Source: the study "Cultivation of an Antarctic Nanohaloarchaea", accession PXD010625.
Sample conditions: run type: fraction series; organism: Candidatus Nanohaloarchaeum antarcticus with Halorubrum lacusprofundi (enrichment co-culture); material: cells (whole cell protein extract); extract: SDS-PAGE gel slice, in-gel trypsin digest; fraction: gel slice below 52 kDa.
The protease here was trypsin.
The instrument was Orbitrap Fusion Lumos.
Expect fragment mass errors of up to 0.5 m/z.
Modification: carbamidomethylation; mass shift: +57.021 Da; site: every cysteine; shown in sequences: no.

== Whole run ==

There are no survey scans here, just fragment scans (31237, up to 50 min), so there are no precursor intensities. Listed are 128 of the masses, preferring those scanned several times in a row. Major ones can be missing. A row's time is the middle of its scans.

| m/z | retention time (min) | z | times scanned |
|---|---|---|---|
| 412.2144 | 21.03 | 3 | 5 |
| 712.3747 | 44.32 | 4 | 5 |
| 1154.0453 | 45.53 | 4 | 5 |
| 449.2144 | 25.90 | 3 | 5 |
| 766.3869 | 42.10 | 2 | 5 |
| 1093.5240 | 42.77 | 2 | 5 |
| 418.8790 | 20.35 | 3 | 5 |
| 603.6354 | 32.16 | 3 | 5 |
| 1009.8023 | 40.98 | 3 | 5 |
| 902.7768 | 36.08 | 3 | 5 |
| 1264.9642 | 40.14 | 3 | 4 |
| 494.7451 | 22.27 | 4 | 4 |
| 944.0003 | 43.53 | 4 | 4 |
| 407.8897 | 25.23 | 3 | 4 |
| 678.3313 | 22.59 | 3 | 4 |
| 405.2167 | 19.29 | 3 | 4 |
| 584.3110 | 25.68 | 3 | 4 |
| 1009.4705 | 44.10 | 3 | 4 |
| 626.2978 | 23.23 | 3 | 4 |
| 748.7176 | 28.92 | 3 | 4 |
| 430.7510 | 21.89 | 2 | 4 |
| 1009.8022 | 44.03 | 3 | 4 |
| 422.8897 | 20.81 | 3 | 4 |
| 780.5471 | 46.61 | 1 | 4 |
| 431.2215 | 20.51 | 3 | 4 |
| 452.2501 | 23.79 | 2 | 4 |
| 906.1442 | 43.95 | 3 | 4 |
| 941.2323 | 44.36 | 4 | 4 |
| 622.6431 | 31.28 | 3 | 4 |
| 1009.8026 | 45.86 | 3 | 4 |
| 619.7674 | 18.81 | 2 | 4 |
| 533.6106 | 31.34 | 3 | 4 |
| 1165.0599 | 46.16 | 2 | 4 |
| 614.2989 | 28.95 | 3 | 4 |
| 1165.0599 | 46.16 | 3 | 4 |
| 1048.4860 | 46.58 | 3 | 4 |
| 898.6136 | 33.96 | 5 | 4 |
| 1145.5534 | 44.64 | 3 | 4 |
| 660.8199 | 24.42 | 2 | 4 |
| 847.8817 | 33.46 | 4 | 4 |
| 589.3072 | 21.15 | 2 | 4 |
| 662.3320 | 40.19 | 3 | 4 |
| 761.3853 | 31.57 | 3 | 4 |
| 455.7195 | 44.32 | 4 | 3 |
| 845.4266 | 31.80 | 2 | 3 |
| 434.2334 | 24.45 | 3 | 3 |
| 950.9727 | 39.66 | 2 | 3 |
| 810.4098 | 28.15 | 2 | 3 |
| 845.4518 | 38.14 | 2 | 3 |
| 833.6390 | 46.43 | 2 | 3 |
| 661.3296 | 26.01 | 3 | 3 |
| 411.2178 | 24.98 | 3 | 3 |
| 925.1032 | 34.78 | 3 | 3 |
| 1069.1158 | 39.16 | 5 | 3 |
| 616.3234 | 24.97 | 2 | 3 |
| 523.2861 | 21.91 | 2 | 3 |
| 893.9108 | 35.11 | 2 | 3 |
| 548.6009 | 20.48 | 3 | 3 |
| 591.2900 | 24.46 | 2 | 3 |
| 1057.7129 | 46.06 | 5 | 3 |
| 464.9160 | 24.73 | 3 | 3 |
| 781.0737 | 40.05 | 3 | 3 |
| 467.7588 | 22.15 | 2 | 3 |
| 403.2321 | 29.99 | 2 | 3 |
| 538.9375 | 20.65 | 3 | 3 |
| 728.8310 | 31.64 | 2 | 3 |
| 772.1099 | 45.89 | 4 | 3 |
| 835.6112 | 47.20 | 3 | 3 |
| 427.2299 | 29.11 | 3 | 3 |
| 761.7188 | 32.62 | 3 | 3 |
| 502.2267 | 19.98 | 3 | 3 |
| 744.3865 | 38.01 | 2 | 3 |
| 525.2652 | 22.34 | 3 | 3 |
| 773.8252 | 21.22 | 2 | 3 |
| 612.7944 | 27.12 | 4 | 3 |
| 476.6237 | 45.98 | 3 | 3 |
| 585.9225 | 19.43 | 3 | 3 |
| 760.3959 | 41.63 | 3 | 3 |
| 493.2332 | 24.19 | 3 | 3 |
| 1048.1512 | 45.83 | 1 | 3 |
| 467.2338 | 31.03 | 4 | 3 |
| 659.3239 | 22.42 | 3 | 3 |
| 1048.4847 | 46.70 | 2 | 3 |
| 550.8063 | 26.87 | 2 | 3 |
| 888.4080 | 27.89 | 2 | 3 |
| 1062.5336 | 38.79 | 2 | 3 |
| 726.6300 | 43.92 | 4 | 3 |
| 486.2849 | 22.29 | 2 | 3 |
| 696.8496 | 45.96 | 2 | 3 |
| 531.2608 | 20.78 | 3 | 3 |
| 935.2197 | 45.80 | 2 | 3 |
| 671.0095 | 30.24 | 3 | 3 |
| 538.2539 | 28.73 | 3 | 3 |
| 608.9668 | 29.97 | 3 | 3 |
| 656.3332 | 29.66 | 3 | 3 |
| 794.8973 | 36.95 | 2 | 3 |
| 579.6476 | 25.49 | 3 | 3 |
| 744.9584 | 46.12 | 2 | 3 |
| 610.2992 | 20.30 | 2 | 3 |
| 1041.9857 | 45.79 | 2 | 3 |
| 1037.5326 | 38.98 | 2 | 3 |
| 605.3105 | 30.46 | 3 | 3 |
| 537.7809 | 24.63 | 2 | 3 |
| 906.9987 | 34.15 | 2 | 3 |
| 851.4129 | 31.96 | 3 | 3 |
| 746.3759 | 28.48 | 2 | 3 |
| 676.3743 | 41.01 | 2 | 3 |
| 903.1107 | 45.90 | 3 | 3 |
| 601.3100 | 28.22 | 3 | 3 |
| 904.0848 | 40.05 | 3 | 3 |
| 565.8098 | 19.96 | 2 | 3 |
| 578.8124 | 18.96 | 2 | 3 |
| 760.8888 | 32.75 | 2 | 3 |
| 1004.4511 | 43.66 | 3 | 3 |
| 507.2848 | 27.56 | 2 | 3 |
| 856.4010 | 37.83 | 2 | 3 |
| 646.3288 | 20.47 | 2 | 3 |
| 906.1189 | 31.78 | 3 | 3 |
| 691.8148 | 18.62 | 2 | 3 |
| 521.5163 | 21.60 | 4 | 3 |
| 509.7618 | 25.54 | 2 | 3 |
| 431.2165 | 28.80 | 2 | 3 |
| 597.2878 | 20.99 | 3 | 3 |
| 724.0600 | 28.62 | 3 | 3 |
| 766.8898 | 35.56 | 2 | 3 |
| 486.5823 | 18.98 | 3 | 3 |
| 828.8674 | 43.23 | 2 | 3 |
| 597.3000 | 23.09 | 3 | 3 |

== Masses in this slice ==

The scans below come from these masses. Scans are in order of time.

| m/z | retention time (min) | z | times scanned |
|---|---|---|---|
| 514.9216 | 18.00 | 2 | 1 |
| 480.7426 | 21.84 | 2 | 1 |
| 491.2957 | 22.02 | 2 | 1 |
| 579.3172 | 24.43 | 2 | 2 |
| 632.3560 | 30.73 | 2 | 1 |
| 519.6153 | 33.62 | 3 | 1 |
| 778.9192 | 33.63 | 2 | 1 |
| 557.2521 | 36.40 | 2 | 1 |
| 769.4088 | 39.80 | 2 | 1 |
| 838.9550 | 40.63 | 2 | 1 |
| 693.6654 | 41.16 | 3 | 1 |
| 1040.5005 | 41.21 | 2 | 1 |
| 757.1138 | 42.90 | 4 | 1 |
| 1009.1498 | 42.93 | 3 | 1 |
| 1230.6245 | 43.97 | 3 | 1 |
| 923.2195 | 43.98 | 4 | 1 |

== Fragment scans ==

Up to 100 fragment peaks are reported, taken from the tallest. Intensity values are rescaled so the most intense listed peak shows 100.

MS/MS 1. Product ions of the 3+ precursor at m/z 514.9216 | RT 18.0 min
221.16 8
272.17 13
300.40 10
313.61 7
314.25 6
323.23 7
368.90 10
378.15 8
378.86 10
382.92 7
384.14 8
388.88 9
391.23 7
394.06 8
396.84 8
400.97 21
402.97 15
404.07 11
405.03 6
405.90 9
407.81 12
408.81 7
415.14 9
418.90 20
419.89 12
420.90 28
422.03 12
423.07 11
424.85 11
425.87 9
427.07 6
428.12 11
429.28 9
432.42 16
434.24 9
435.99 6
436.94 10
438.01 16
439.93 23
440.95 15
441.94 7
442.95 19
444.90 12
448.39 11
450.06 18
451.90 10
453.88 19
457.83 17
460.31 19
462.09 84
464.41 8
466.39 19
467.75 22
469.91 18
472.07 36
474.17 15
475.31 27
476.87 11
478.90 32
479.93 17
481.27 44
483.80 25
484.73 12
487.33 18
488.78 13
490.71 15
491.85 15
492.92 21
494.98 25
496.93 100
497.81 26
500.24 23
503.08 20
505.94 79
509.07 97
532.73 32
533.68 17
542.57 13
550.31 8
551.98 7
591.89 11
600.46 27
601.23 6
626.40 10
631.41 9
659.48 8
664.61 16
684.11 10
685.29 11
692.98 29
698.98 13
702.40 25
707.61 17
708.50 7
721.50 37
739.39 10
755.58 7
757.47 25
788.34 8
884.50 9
Match: unidentified

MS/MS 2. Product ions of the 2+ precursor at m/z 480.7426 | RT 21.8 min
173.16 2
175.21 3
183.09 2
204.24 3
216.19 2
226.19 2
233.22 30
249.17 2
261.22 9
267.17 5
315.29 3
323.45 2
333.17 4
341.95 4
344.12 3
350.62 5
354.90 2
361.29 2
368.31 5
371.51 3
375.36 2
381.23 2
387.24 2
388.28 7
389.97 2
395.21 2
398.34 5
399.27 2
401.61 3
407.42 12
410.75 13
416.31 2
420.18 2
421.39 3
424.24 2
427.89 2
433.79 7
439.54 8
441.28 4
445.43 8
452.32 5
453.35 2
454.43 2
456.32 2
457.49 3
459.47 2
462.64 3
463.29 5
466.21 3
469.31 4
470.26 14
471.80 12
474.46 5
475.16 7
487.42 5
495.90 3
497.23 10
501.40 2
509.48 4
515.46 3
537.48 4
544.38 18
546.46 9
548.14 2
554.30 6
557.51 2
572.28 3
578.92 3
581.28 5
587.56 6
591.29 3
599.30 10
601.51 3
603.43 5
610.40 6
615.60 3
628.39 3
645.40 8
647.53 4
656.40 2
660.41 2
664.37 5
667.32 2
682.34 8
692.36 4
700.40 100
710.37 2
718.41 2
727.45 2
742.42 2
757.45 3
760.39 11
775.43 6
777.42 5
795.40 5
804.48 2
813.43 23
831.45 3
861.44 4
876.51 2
Match: FLTEHEGK
Match confidence: secure, 98%
Peak labels: 204.24 -> y2+, 333.17 -> y3+, 470.26 -> y4+, 599.30 -> y5+, 700.40 -> y6+, 813.43 -> y7+, 407.42 -> y7++, 261.22 -> b2+, 628.39 -> b5+, 757.45 -> b6+, 581.28 -> y5-H2O+, 682.34 -> y6-H2O+, 795.40 -> y7-H2O+, 344.12 -> b3-H2O+, 610.40 -> b5-H2O+, 233.22 -> a2+, 471.80 -> parent-H2O++

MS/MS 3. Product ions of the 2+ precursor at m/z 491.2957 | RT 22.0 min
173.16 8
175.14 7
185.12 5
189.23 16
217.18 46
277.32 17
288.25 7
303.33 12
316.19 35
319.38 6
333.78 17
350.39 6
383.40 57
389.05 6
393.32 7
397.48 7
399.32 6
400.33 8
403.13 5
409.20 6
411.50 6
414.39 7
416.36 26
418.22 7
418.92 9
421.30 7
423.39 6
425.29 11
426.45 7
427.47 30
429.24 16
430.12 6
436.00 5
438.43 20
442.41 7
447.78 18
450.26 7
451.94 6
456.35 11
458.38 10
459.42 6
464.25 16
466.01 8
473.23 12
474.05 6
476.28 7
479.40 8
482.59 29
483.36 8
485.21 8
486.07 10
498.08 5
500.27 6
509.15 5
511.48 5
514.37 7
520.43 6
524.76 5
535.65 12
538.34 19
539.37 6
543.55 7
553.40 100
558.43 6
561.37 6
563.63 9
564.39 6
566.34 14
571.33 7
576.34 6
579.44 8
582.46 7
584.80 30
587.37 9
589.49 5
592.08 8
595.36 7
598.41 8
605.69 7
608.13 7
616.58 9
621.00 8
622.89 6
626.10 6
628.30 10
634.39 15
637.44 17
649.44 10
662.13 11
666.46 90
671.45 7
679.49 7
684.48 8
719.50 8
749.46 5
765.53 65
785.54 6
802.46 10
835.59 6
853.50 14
Match: SEVLHIRK
Match confidence: secure, 99%
Peak labels: 303.33 -> y2+, 416.36 -> y3+, 553.40 -> y4+, 277.32 -> y4++, 666.46 -> y5+, 333.78 -> y5++, 765.53 -> y6+, 383.40 -> y6++, 447.78 -> y7++, 217.18 -> b2+, 316.19 -> b3+, 429.24 -> b4+, 566.34 -> b5+, 679.49 -> b6+, 835.59 -> b7+, 399.32 -> y3-NH3+, 649.44 -> y5-NH3+, 288.25 -> a3+, 538.34 -> a5+, 482.59 -> parent-H2O++, 430.12 -> b4+ 13C

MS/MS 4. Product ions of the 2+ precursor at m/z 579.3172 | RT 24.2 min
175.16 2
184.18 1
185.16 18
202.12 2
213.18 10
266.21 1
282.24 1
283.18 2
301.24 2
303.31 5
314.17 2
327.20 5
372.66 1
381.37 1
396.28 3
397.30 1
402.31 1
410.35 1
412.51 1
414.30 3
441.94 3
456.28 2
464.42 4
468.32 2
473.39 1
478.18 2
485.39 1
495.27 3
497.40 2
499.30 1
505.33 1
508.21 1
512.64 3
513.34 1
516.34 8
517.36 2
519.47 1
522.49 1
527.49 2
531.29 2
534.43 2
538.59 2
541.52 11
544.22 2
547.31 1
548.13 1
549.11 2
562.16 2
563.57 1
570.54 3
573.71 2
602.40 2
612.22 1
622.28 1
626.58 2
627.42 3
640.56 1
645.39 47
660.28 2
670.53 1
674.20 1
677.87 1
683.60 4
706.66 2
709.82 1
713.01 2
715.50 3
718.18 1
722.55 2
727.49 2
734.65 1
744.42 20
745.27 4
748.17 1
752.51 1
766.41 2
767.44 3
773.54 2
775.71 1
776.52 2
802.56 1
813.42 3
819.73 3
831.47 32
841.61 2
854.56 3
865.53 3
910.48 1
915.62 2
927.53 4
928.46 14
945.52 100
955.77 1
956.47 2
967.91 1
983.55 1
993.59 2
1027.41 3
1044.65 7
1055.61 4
Match: LVNSVENVQR
Match confidence: secure, 99%
Peak labels: 303.31 -> y2+, 516.34 -> y4+, 645.39 -> y5+, 744.42 -> y6+, 831.47 -> y7+, 945.52 -> y8+, 1044.65 -> y9+, 213.18 -> b2+, 327.20 -> b3+, 414.30 -> b4+, 627.42 -> y5-H2O+, 727.49 -> y6-NH3+, 813.42 -> y7-H2O+, 927.53 -> y8-H2O+, 928.46 -> y8-NH3+, 396.28 -> b4-H2O+, 495.27 -> b5-H2O+, 185.16 -> a2+, 570.54 -> parent-H2O++, 517.36 -> y4+ 13C, 745.27 -> y6+ 13C

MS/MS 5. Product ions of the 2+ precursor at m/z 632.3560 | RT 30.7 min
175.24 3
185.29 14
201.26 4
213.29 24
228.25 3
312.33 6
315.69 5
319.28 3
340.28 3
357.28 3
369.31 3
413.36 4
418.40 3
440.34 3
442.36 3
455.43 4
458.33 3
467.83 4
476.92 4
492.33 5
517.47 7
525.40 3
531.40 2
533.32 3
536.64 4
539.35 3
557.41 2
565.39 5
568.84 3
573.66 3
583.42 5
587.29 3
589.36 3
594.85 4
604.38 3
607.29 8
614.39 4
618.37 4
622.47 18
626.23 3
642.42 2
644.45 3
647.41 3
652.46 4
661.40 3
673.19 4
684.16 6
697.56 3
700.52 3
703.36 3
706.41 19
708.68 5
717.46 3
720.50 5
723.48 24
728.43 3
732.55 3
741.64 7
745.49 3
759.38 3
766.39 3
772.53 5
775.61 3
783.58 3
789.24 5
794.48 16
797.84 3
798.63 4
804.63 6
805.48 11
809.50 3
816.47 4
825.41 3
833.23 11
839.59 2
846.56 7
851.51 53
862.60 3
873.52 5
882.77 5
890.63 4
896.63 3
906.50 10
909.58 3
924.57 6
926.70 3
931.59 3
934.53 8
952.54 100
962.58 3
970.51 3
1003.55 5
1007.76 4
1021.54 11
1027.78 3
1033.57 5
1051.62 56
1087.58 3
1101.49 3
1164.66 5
Match: VLVTGATGFVGSR
Match confidence: secure, 99%
Peak labels: 175.24 -> y1+, 319.28 -> y3+, 418.40 -> y4+, 565.39 -> y5+, 622.47 -> y6+, 723.48 -> y7+, 794.48 -> y8+, 851.51 -> y9+, 952.54 -> y10+, 1051.62 -> y11+, 1164.66 -> y12+, 213.29 -> b2+, 312.33 -> b3+, 413.36 -> b4+, 642.42 -> b7+, 846.56 -> b9+, 604.38 -> y6-H2O+, 706.41 -> y7-NH3+, 934.53 -> y10-H2O+, 185.29 -> a2+, 442.36 -> a5+

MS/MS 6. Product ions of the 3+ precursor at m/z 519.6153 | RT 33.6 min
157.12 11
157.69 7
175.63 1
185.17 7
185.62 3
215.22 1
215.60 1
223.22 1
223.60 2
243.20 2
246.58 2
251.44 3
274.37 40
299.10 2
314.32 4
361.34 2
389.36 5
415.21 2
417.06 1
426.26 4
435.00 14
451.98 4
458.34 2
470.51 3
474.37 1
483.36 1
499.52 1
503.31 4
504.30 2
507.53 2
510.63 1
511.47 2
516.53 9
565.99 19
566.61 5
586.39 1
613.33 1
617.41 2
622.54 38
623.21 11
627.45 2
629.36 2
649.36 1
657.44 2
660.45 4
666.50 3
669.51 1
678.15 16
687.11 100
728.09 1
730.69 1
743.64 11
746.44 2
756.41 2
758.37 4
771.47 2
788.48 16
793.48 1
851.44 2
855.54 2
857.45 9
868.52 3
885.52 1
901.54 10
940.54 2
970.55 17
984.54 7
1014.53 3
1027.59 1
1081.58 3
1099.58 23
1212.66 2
Match: ALELVERELDDVR
Match confidence: secure, 99%
Peak labels: 274.37 -> y2+, 389.36 -> y3+, 617.41 -> y5+, 746.44 -> y6+, 451.98 -> y7++, 516.53 -> y8++, 565.99 -> y9++, 622.54 -> y10++, 687.11 -> y11++, 743.64 -> y12++, 185.17 -> b2+, 314.32 -> b3+, 1014.53 -> y8-NH3+, 678.15 -> y11-H2O++, 157.12 -> a2+ or y1-H2O+

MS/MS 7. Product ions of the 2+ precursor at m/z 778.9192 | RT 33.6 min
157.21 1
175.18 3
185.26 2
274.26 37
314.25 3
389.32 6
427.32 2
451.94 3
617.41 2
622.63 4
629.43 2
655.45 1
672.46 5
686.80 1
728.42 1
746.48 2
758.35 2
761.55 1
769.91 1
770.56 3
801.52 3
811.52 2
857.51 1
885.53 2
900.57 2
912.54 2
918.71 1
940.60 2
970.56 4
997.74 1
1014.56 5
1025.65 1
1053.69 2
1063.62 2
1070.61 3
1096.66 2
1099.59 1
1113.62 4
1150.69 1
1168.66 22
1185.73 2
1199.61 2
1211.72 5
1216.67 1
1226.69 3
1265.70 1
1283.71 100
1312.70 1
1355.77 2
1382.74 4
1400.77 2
Same neutral mass as scan 6, at another charge and at about the same time. Recurring here: scan 6's b3+, y2+, y3+, y5+, y6+, y7++ and y10++.
Match: ALELVERELDDVR
Match confidence: secure, 99%
Peak labels: 175.18 -> y1+, 274.26 -> y2+, 389.32 -> y3+, 617.41 -> y5+, 746.48 -> y6+, 451.94 -> y7++, 622.63 -> y10++, 314.25 -> b3+, 427.32 -> b4+, 655.45 -> b6+, 811.52 -> b7+, 940.60 -> b8+, 1053.69 -> b9+, 1168.66 -> b10+, 1283.71 -> b11+, 1382.74 -> b12+, 728.42 -> y6-H2O+, 885.53 -> y7-NH3+, 1014.56 -> y8-NH3+, 1113.62 -> y9-NH3+, 1226.69 -> y10-NH3+, 1355.77 -> y11-NH3+, 1150.69 -> b10-H2O+, 1265.70 -> b11-H2O+

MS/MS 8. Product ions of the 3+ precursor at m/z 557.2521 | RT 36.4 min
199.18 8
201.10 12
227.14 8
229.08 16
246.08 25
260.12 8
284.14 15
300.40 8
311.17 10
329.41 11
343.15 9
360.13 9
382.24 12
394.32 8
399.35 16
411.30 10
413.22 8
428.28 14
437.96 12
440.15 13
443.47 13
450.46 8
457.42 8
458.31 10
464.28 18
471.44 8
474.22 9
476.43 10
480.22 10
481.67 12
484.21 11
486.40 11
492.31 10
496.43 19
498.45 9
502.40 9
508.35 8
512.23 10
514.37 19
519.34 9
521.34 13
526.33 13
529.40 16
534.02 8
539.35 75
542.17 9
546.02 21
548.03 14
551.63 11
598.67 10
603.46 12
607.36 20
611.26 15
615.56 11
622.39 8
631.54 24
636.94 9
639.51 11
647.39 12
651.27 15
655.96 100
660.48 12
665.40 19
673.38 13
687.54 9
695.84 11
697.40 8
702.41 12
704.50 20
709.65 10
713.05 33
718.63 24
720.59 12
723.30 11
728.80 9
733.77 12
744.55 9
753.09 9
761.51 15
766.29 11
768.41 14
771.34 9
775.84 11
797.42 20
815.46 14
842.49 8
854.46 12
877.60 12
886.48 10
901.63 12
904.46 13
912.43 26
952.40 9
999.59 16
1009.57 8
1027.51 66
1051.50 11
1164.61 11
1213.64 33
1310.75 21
Match: MNNPWDDWDHVLK
Match confidence: secure, 99%
Peak labels: 260.12 -> y2+, 496.43 -> y4+, 611.26 -> y5+, 797.42 -> y6+, 399.35 -> y6++, 912.43 -> y7+, 1027.51 -> y8+, 514.37 -> y8++, 1213.64 -> y9+, 607.36 -> y9++, 655.96 -> y10++, 713.05 -> y11++, 246.08 -> b2+, 360.13 -> b3+, 1009.57 -> y8-H2O+, 440.15 -> b4-NH3+, 229.08 -> b2-NH3+ or b4++, 343.15 -> b3-NH3+ or y8+++

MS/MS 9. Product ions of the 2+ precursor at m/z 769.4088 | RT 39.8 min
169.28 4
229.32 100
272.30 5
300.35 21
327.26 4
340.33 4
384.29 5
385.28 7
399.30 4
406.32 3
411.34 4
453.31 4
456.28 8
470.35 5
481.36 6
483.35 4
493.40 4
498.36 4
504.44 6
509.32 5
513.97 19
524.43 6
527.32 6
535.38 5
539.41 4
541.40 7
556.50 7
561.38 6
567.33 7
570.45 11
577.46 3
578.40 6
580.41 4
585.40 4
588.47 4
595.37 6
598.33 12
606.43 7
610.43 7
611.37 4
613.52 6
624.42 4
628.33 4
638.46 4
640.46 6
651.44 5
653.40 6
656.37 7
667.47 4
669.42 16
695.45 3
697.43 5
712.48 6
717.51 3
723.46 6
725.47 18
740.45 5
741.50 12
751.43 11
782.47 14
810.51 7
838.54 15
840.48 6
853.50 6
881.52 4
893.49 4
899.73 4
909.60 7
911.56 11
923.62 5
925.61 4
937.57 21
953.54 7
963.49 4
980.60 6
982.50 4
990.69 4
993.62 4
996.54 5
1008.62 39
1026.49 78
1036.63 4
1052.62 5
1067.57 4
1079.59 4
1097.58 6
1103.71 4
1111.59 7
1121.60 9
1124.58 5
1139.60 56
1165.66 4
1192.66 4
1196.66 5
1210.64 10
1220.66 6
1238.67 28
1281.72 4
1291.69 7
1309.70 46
Match: ADDPKAALEDLVAPL
Match confidence: secure, 98%
Peak labels: 229.32 -> y2+, 300.35 -> y3+, 399.30 -> y4+, 527.32 -> b5+, 598.33 -> b6+, 669.42 -> b7+, 782.47 -> b8+, 911.56 -> b9+, 456.28 -> b9++, 1026.49 -> b10+, 513.97 -> b10++, 1238.67 -> b12+, 1309.70 -> b13+, 993.62 -> y10-H2O+, 509.32 -> b5-H2O+, 580.41 -> b6-H2O+, 651.44 -> b7-H2O+, 893.49 -> b9-H2O+, 1008.62 -> b10-H2O+, 1121.60 -> b11-H2O+, 1220.66 -> b12-H2O+, 1291.69 -> b13-H2O+, 1111.59 -> a11+, 1210.64 -> a12+, 1281.72 -> a13+, 1139.60 -> b11+ or y11+

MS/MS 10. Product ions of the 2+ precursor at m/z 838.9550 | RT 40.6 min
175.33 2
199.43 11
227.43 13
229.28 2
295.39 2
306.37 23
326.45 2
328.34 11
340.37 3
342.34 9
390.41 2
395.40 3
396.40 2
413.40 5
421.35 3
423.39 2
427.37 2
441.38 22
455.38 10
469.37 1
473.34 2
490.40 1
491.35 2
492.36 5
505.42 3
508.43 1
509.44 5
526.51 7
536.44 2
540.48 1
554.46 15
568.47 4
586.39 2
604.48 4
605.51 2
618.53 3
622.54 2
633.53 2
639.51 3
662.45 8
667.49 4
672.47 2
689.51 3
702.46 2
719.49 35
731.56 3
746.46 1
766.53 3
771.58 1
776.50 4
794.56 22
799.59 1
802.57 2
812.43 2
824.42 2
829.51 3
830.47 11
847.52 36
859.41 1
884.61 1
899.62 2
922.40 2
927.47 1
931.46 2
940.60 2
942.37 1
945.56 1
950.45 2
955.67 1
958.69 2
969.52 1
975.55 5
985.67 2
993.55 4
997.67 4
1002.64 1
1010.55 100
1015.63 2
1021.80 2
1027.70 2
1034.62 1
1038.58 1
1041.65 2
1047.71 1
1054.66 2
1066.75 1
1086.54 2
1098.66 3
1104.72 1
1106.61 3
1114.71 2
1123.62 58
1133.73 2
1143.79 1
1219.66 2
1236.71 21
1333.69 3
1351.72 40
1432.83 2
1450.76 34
Match: LIVDLLYQGGIADMR
Match confidence: secure, 99%
Peak labels: 175.33 -> y1+, 306.37 -> y2+, 421.35 -> y3+, 492.36 -> y4+, 662.45 -> y6+, 719.49 -> y7+, 847.52 -> y8+, 1010.55 -> y9+, 1123.62 -> y10+, 1236.71 -> y11+, 1351.72 -> y12+, 1450.76 -> y13+, 227.43 -> b2+, 326.45 -> b3+, 441.38 -> b4+, 554.46 -> b5+, 667.49 -> b6+, 958.69 -> b8+, 702.46 -> y7-NH3+, 829.51 -> y8-H2O+, 993.55 -> y9-NH3+, 1106.61 -> y10-NH3+, 1219.66 -> y11-NH3+, 1333.69 -> y12-H2O+, 1432.83 -> y13-H2O+, 536.44 -> b5-H2O+, 997.67 -> b9-H2O+, 199.43 -> a2+, 413.40 -> a4+, 526.51 -> a5+, 639.51 -> a6+, 802.57 -> a7+

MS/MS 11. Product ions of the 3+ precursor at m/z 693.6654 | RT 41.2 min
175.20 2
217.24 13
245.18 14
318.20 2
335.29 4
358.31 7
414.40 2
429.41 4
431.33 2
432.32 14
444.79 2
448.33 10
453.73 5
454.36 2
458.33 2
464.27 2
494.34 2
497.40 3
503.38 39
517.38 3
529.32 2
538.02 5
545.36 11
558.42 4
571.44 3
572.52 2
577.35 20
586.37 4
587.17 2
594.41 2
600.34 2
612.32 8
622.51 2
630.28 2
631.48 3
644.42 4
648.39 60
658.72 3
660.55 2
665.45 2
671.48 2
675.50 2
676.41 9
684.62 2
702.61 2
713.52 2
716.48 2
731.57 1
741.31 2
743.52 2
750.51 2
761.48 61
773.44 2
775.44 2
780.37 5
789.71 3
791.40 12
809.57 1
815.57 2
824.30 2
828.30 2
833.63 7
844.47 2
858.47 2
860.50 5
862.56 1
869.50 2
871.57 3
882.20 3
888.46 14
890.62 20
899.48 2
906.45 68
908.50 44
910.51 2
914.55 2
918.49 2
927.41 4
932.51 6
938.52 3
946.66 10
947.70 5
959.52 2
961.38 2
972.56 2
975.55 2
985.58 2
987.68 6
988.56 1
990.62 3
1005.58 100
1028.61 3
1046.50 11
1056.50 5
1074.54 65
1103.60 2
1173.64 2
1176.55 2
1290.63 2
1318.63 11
Match: FFHLMDDPAPFLAELCR
Match confidence: secure, 99%
Peak labels: 335.29 -> y2+, 448.33 -> y3+, 577.35 -> y4+, 648.39 -> y5+, 761.48 -> y6+, 908.50 -> y7+, 1005.58 -> y8+, 503.38 -> y8++, 432.32 -> b3+, 545.36 -> b4+, 676.41 -> b5+, 791.40 -> b6+, 906.45 -> b7+, 453.73 -> b7++, 1074.54 -> b9+, 538.02 -> b9++, 586.37 -> b10++, 1318.63 -> b11+, 890.62 -> y7-H2O+, 888.46 -> b7-H2O+, 985.58 -> b8-H2O+, 1056.50 -> b9-H2O+, 517.38 -> a4+, 1046.50 -> a9+

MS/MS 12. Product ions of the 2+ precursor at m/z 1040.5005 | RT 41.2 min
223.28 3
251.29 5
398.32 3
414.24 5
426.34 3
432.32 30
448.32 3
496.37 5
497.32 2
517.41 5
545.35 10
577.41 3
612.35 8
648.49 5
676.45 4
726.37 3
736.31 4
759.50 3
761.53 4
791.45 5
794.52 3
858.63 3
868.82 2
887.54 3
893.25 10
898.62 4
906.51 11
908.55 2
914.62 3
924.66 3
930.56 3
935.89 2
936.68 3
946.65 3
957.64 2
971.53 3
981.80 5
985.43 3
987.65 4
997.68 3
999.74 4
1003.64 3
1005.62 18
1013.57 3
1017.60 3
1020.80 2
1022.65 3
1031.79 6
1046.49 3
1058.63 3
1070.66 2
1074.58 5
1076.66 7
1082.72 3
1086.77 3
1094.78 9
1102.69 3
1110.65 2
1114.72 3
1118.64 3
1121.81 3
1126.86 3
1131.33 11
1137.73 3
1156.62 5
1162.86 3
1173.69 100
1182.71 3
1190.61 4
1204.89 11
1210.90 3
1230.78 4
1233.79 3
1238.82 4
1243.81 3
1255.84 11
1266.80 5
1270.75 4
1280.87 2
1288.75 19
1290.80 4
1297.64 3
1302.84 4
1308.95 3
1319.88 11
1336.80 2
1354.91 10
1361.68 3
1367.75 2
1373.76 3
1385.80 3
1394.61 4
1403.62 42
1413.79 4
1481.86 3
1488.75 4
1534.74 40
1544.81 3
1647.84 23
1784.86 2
Match: FFHLMDDPAPFLAELCR as its M+1 isotope
Match confidence: secure, 99%
Peak labels: 448.32 -> y3+, 577.41 -> y4+, 761.53 -> y6+, 908.55 -> y7+, 1005.62 -> y8+, 1076.66 -> y9+, 1173.69 -> y10+, 1288.75 -> y11+, 1403.62 -> y12+, 1534.74 -> y13+, 1647.84 -> y14+, 1784.86 -> y15+, 893.25 -> y15++, 432.32 -> b3+, 545.35 -> b4+, 676.45 -> b5+, 791.45 -> b6+, 906.51 -> b7+, 1003.64 -> b8+, 1074.58 -> b9+, 987.65 -> y8-H2O+, 1058.63 -> y9-H2O+, 1270.75 -> y11-H2O+, 1385.80 -> y12-H2O+, 414.24 -> b3-H2O+, 985.43 -> b8-H2O+, 1413.79 -> b12-H2O+, 517.41 -> a4+

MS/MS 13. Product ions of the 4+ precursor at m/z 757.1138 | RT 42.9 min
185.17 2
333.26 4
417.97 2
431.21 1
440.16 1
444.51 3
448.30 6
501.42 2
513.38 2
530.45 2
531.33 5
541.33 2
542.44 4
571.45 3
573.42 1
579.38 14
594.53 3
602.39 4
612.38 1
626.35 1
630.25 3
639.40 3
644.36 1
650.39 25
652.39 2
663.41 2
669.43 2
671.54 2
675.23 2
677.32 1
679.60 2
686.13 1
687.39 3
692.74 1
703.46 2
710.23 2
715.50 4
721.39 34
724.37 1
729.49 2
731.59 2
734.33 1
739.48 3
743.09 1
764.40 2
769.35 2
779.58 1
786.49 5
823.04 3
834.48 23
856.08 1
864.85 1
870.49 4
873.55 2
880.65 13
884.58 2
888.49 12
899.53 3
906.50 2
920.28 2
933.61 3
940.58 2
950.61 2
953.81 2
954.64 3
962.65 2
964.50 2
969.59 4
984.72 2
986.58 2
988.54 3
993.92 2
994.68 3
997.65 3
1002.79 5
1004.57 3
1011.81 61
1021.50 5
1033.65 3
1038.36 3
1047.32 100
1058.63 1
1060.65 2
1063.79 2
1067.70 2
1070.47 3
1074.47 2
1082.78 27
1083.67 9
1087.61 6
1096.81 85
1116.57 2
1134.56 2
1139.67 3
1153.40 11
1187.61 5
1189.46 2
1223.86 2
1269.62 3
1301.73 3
Match: VRETMAAEIGEATREDFDAVLAAMDSAR
Match confidence: secure, 99%
Peak labels: 333.26 -> y3+, 448.30 -> y4+, 579.38 -> y5+, 650.39 -> y6+, 721.39 -> y7+, 834.48 -> y8+, 933.61 -> y9+, 1004.57 -> y10+, 888.49 -> b8+, 501.42 -> b9++, 1187.61 -> b11+, 594.53 -> b11++, 823.04 -> b15++, 880.65 -> b16++, 1011.81 -> b18++, 1047.32 -> b19++, 1096.81 -> b20++, 1153.40 -> b21++, 986.58 -> y10-H2O+, 870.49 -> b8-H2O+, 1087.61 -> b20-H2O++

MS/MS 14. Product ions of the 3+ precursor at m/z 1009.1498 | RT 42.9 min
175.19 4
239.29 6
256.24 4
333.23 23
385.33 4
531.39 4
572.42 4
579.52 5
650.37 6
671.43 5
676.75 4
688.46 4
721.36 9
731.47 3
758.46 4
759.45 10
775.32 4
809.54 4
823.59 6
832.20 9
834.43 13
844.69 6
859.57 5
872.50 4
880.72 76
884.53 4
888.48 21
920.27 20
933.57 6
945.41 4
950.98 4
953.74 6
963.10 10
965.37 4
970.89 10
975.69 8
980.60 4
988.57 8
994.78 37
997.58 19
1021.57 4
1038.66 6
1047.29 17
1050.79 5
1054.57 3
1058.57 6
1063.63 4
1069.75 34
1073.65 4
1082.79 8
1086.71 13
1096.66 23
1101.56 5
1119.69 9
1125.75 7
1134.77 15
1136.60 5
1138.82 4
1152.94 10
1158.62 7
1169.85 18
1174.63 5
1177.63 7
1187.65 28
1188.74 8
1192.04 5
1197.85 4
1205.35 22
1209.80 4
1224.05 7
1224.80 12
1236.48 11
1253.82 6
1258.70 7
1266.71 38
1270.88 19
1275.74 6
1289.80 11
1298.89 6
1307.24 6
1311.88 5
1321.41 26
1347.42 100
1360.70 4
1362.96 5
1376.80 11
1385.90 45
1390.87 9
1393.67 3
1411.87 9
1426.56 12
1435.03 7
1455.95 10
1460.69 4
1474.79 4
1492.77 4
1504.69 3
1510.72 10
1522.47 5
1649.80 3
The same neutral mass as scan 13, at another charge and at about the same time. Shared peaks include that scan's b19++, b20++, b21++, y3+, y6+, y7+, y8+ and y9+.
Match: VRETMAAEIGEATREDFDAVLAAMDSAR
Match confidence: secure, 99%
Peak labels: 175.19 -> y1+, 333.23 -> y3+, 650.37 -> y6+, 721.36 -> y7+, 834.43 -> y8+, 933.57 -> y9+, 1119.69 -> y11+, 1266.71 -> y12+, 1510.72 -> y14+, 884.53 -> y16++, 920.27 -> y17++, 1069.75 -> y20++, 1169.85 -> y22++, 1205.35 -> y23++, 1270.88 -> y24++, 1321.41 -> y25++, 1385.90 -> y26++, 256.24 -> b2+, 385.33 -> b3+, 688.46 -> b6+, 759.45 -> b7+, 888.48 -> b8+, 1058.57 -> b10+, 1187.65 -> b11+, 1258.70 -> b12+, 758.46 -> b14++, 880.72 -> b16++, 1047.29 -> b19++, 1096.66 -> b20++, 1152.94 -> b21++, 1224.05 -> b23++, 1289.80 -> b24++, 1347.42 -> b25++, 1390.87 -> b26++, 1426.56 -> b27++, 1101.56 -> y11-H2O+, 1492.77 -> y14-H2O+, 1649.80 -> y15-NH3+, 1376.80 -> y26-H2O++, 239.29 -> b2-NH3+

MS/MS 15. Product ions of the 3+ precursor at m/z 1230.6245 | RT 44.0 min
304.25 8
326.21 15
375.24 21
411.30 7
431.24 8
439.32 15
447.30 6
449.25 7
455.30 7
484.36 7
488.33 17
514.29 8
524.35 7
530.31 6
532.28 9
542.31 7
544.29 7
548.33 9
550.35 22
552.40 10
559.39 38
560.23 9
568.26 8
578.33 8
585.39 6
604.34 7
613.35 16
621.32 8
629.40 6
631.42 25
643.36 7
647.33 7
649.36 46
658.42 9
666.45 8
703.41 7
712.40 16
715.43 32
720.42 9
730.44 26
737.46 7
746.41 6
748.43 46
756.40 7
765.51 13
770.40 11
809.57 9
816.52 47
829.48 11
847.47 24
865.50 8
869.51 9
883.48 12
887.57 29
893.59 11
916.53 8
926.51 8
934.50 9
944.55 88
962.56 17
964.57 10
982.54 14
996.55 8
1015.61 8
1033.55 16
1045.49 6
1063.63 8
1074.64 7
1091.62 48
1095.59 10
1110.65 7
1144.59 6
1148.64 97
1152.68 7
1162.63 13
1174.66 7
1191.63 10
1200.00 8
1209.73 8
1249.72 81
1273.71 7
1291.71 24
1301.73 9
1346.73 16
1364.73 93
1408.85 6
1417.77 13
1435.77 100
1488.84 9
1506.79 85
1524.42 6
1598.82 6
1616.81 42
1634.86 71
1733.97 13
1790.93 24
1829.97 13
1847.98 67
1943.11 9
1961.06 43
Match: VTTFEAVVDAEEPDLILGGVQAADTGFGATGVALAER
Match confidence: secure, 99%
Peak labels: 304.25 -> y2+, 375.24 -> y3+, 488.33 -> y4+, 559.39 -> y5+, 658.42 -> y6+, 715.43 -> y7+, 816.52 -> y8+, 887.57 -> y9+, 944.55 -> y10+, 1091.62 -> y11+, 1148.64 -> y12+, 1249.72 -> y13+, 1364.73 -> y14+, 1435.77 -> y15+, 1506.79 -> y16+, 1634.86 -> y17+, 1733.97 -> y18+, 1790.93 -> y19+, 1847.98 -> y20+, 1961.06 -> y21+, 1200.00 -> y25++, 449.25 -> b4+, 578.33 -> b5+, 649.36 -> b6+, 748.43 -> b7+, 847.47 -> b8+, 962.56 -> b9+, 1033.55 -> b10+, 1162.63 -> b11+, 1291.71 -> b12+, 1616.81 -> b15+, 865.50 -> b16++, 542.31 -> y5-NH3+, 869.51 -> y9-H2O+, 926.51 -> y10-H2O+, 1074.64 -> y11-NH3+, 1346.73 -> y14-H2O+, 1417.77 -> y15-H2O+, 1829.97 -> y20-H2O+, 431.24 -> b4-H2O+, 631.42 -> b6-H2O+, 730.44 -> b7-H2O+, 829.48 -> b8-H2O+, 1015.61 -> b10-H2O+, 1144.59 -> b11-H2O+, 1273.71 -> b12-H2O+, 1598.82 -> b15-H2O+, 550.35 -> a5+, 621.32 -> a6+, 720.42 -> a7+, 934.50 -> a9+, 560.23 -> y5+ 13C

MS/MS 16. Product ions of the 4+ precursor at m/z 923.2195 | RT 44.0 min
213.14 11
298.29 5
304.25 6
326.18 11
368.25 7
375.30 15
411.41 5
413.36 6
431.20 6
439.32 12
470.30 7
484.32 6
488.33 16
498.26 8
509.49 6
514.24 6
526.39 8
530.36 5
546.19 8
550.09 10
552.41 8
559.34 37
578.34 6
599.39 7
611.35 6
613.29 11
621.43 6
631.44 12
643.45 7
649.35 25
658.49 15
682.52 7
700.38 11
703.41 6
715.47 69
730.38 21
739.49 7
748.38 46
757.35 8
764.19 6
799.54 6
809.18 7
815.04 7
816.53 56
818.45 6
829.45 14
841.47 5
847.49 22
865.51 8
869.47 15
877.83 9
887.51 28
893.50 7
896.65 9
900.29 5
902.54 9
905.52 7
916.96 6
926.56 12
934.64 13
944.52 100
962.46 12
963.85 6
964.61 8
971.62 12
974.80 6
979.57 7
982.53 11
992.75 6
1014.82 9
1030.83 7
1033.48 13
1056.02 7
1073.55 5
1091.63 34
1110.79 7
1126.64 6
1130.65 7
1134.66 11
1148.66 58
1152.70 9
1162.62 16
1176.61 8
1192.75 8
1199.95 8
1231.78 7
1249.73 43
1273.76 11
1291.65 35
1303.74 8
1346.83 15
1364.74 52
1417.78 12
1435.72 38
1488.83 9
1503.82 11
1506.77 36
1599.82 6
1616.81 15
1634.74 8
Same neutral mass as scan 15, at another charge and at about the same time. Shared peaks include scan 15's y10+, y11+, y12+, y13+, y14+, y15+, y16+ and y17+.
Match: VTTFEAVVDAEEPDLILGGVQAADTGFGATGVALAER
Match confidence: secure, 99%
Peak labels: 304.25 -> y2+, 375.30 -> y3+, 488.33 -> y4+, 559.34 -> y5+, 658.49 -> y6+, 715.47 -> y7+, 816.53 -> y8+, 887.51 -> y9+, 944.52 -> y10+, 1091.63 -> y11+, 1148.66 -> y12+, 1249.73 -> y13+, 1364.74 -> y14+, 1435.72 -> y15+, 1506.77 -> y16+, 1634.74 -> y17+, 578.34 -> b5+, 649.35 -> b6+, 748.38 -> b7+, 847.49 -> b8+, 962.46 -> b9+, 1033.48 -> b10+, 1162.62 -> b11+, 1291.65 -> b12+, 1503.82 -> b14+, 1616.81 -> b15+, 865.51 -> b16++, 470.30 -> y4-H2O+, 799.54 -> y8-NH3+, 869.47 -> y9-H2O+, 926.56 -> y10-H2O+, 1073.55 -> y11-H2O+, 1130.65 -> y12-H2O+, 1231.78 -> y13-H2O+, 1417.78 -> y15-H2O+, 431.20 -> b4-H2O+, 631.44 -> b6-H2O+, 730.38 -> b7-H2O+, 829.45 -> b8-H2O+

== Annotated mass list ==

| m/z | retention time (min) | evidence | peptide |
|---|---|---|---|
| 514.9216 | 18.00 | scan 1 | unknown |
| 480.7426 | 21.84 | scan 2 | FLTEHEGK |
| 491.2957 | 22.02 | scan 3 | SEVLHIRK |
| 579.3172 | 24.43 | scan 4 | LVNSVENVQR |
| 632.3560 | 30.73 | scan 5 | VLVTGATGFVGSR |
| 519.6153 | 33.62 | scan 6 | ALELVERELDDVR |
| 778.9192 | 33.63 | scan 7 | ALELVERELDDVR |
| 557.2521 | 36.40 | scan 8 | MNNPWDDWDHVLK |
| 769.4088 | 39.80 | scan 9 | ADDPKAALEDLVAPL |
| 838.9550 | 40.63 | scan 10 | LIVDLLYQGGIADMR |
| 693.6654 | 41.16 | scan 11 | FFHLMDDPAPFLAELCR |
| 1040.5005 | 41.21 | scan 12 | FFHLMDDPAPFLAELCR as its M+1 isotope |
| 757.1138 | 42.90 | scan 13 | VRETMAAEIGEATREDFDAVLAAMDSAR |
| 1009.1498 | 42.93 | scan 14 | VRETMAAEIGEATREDFDAVLAAMDSAR |
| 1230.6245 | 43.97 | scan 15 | VTTFEAVVDAEEPDLILGGVQAADTGFGATGVALAER |
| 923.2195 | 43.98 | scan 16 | VTTFEAVVDAEEPDLILGGVQAADTGFGATGVALAER |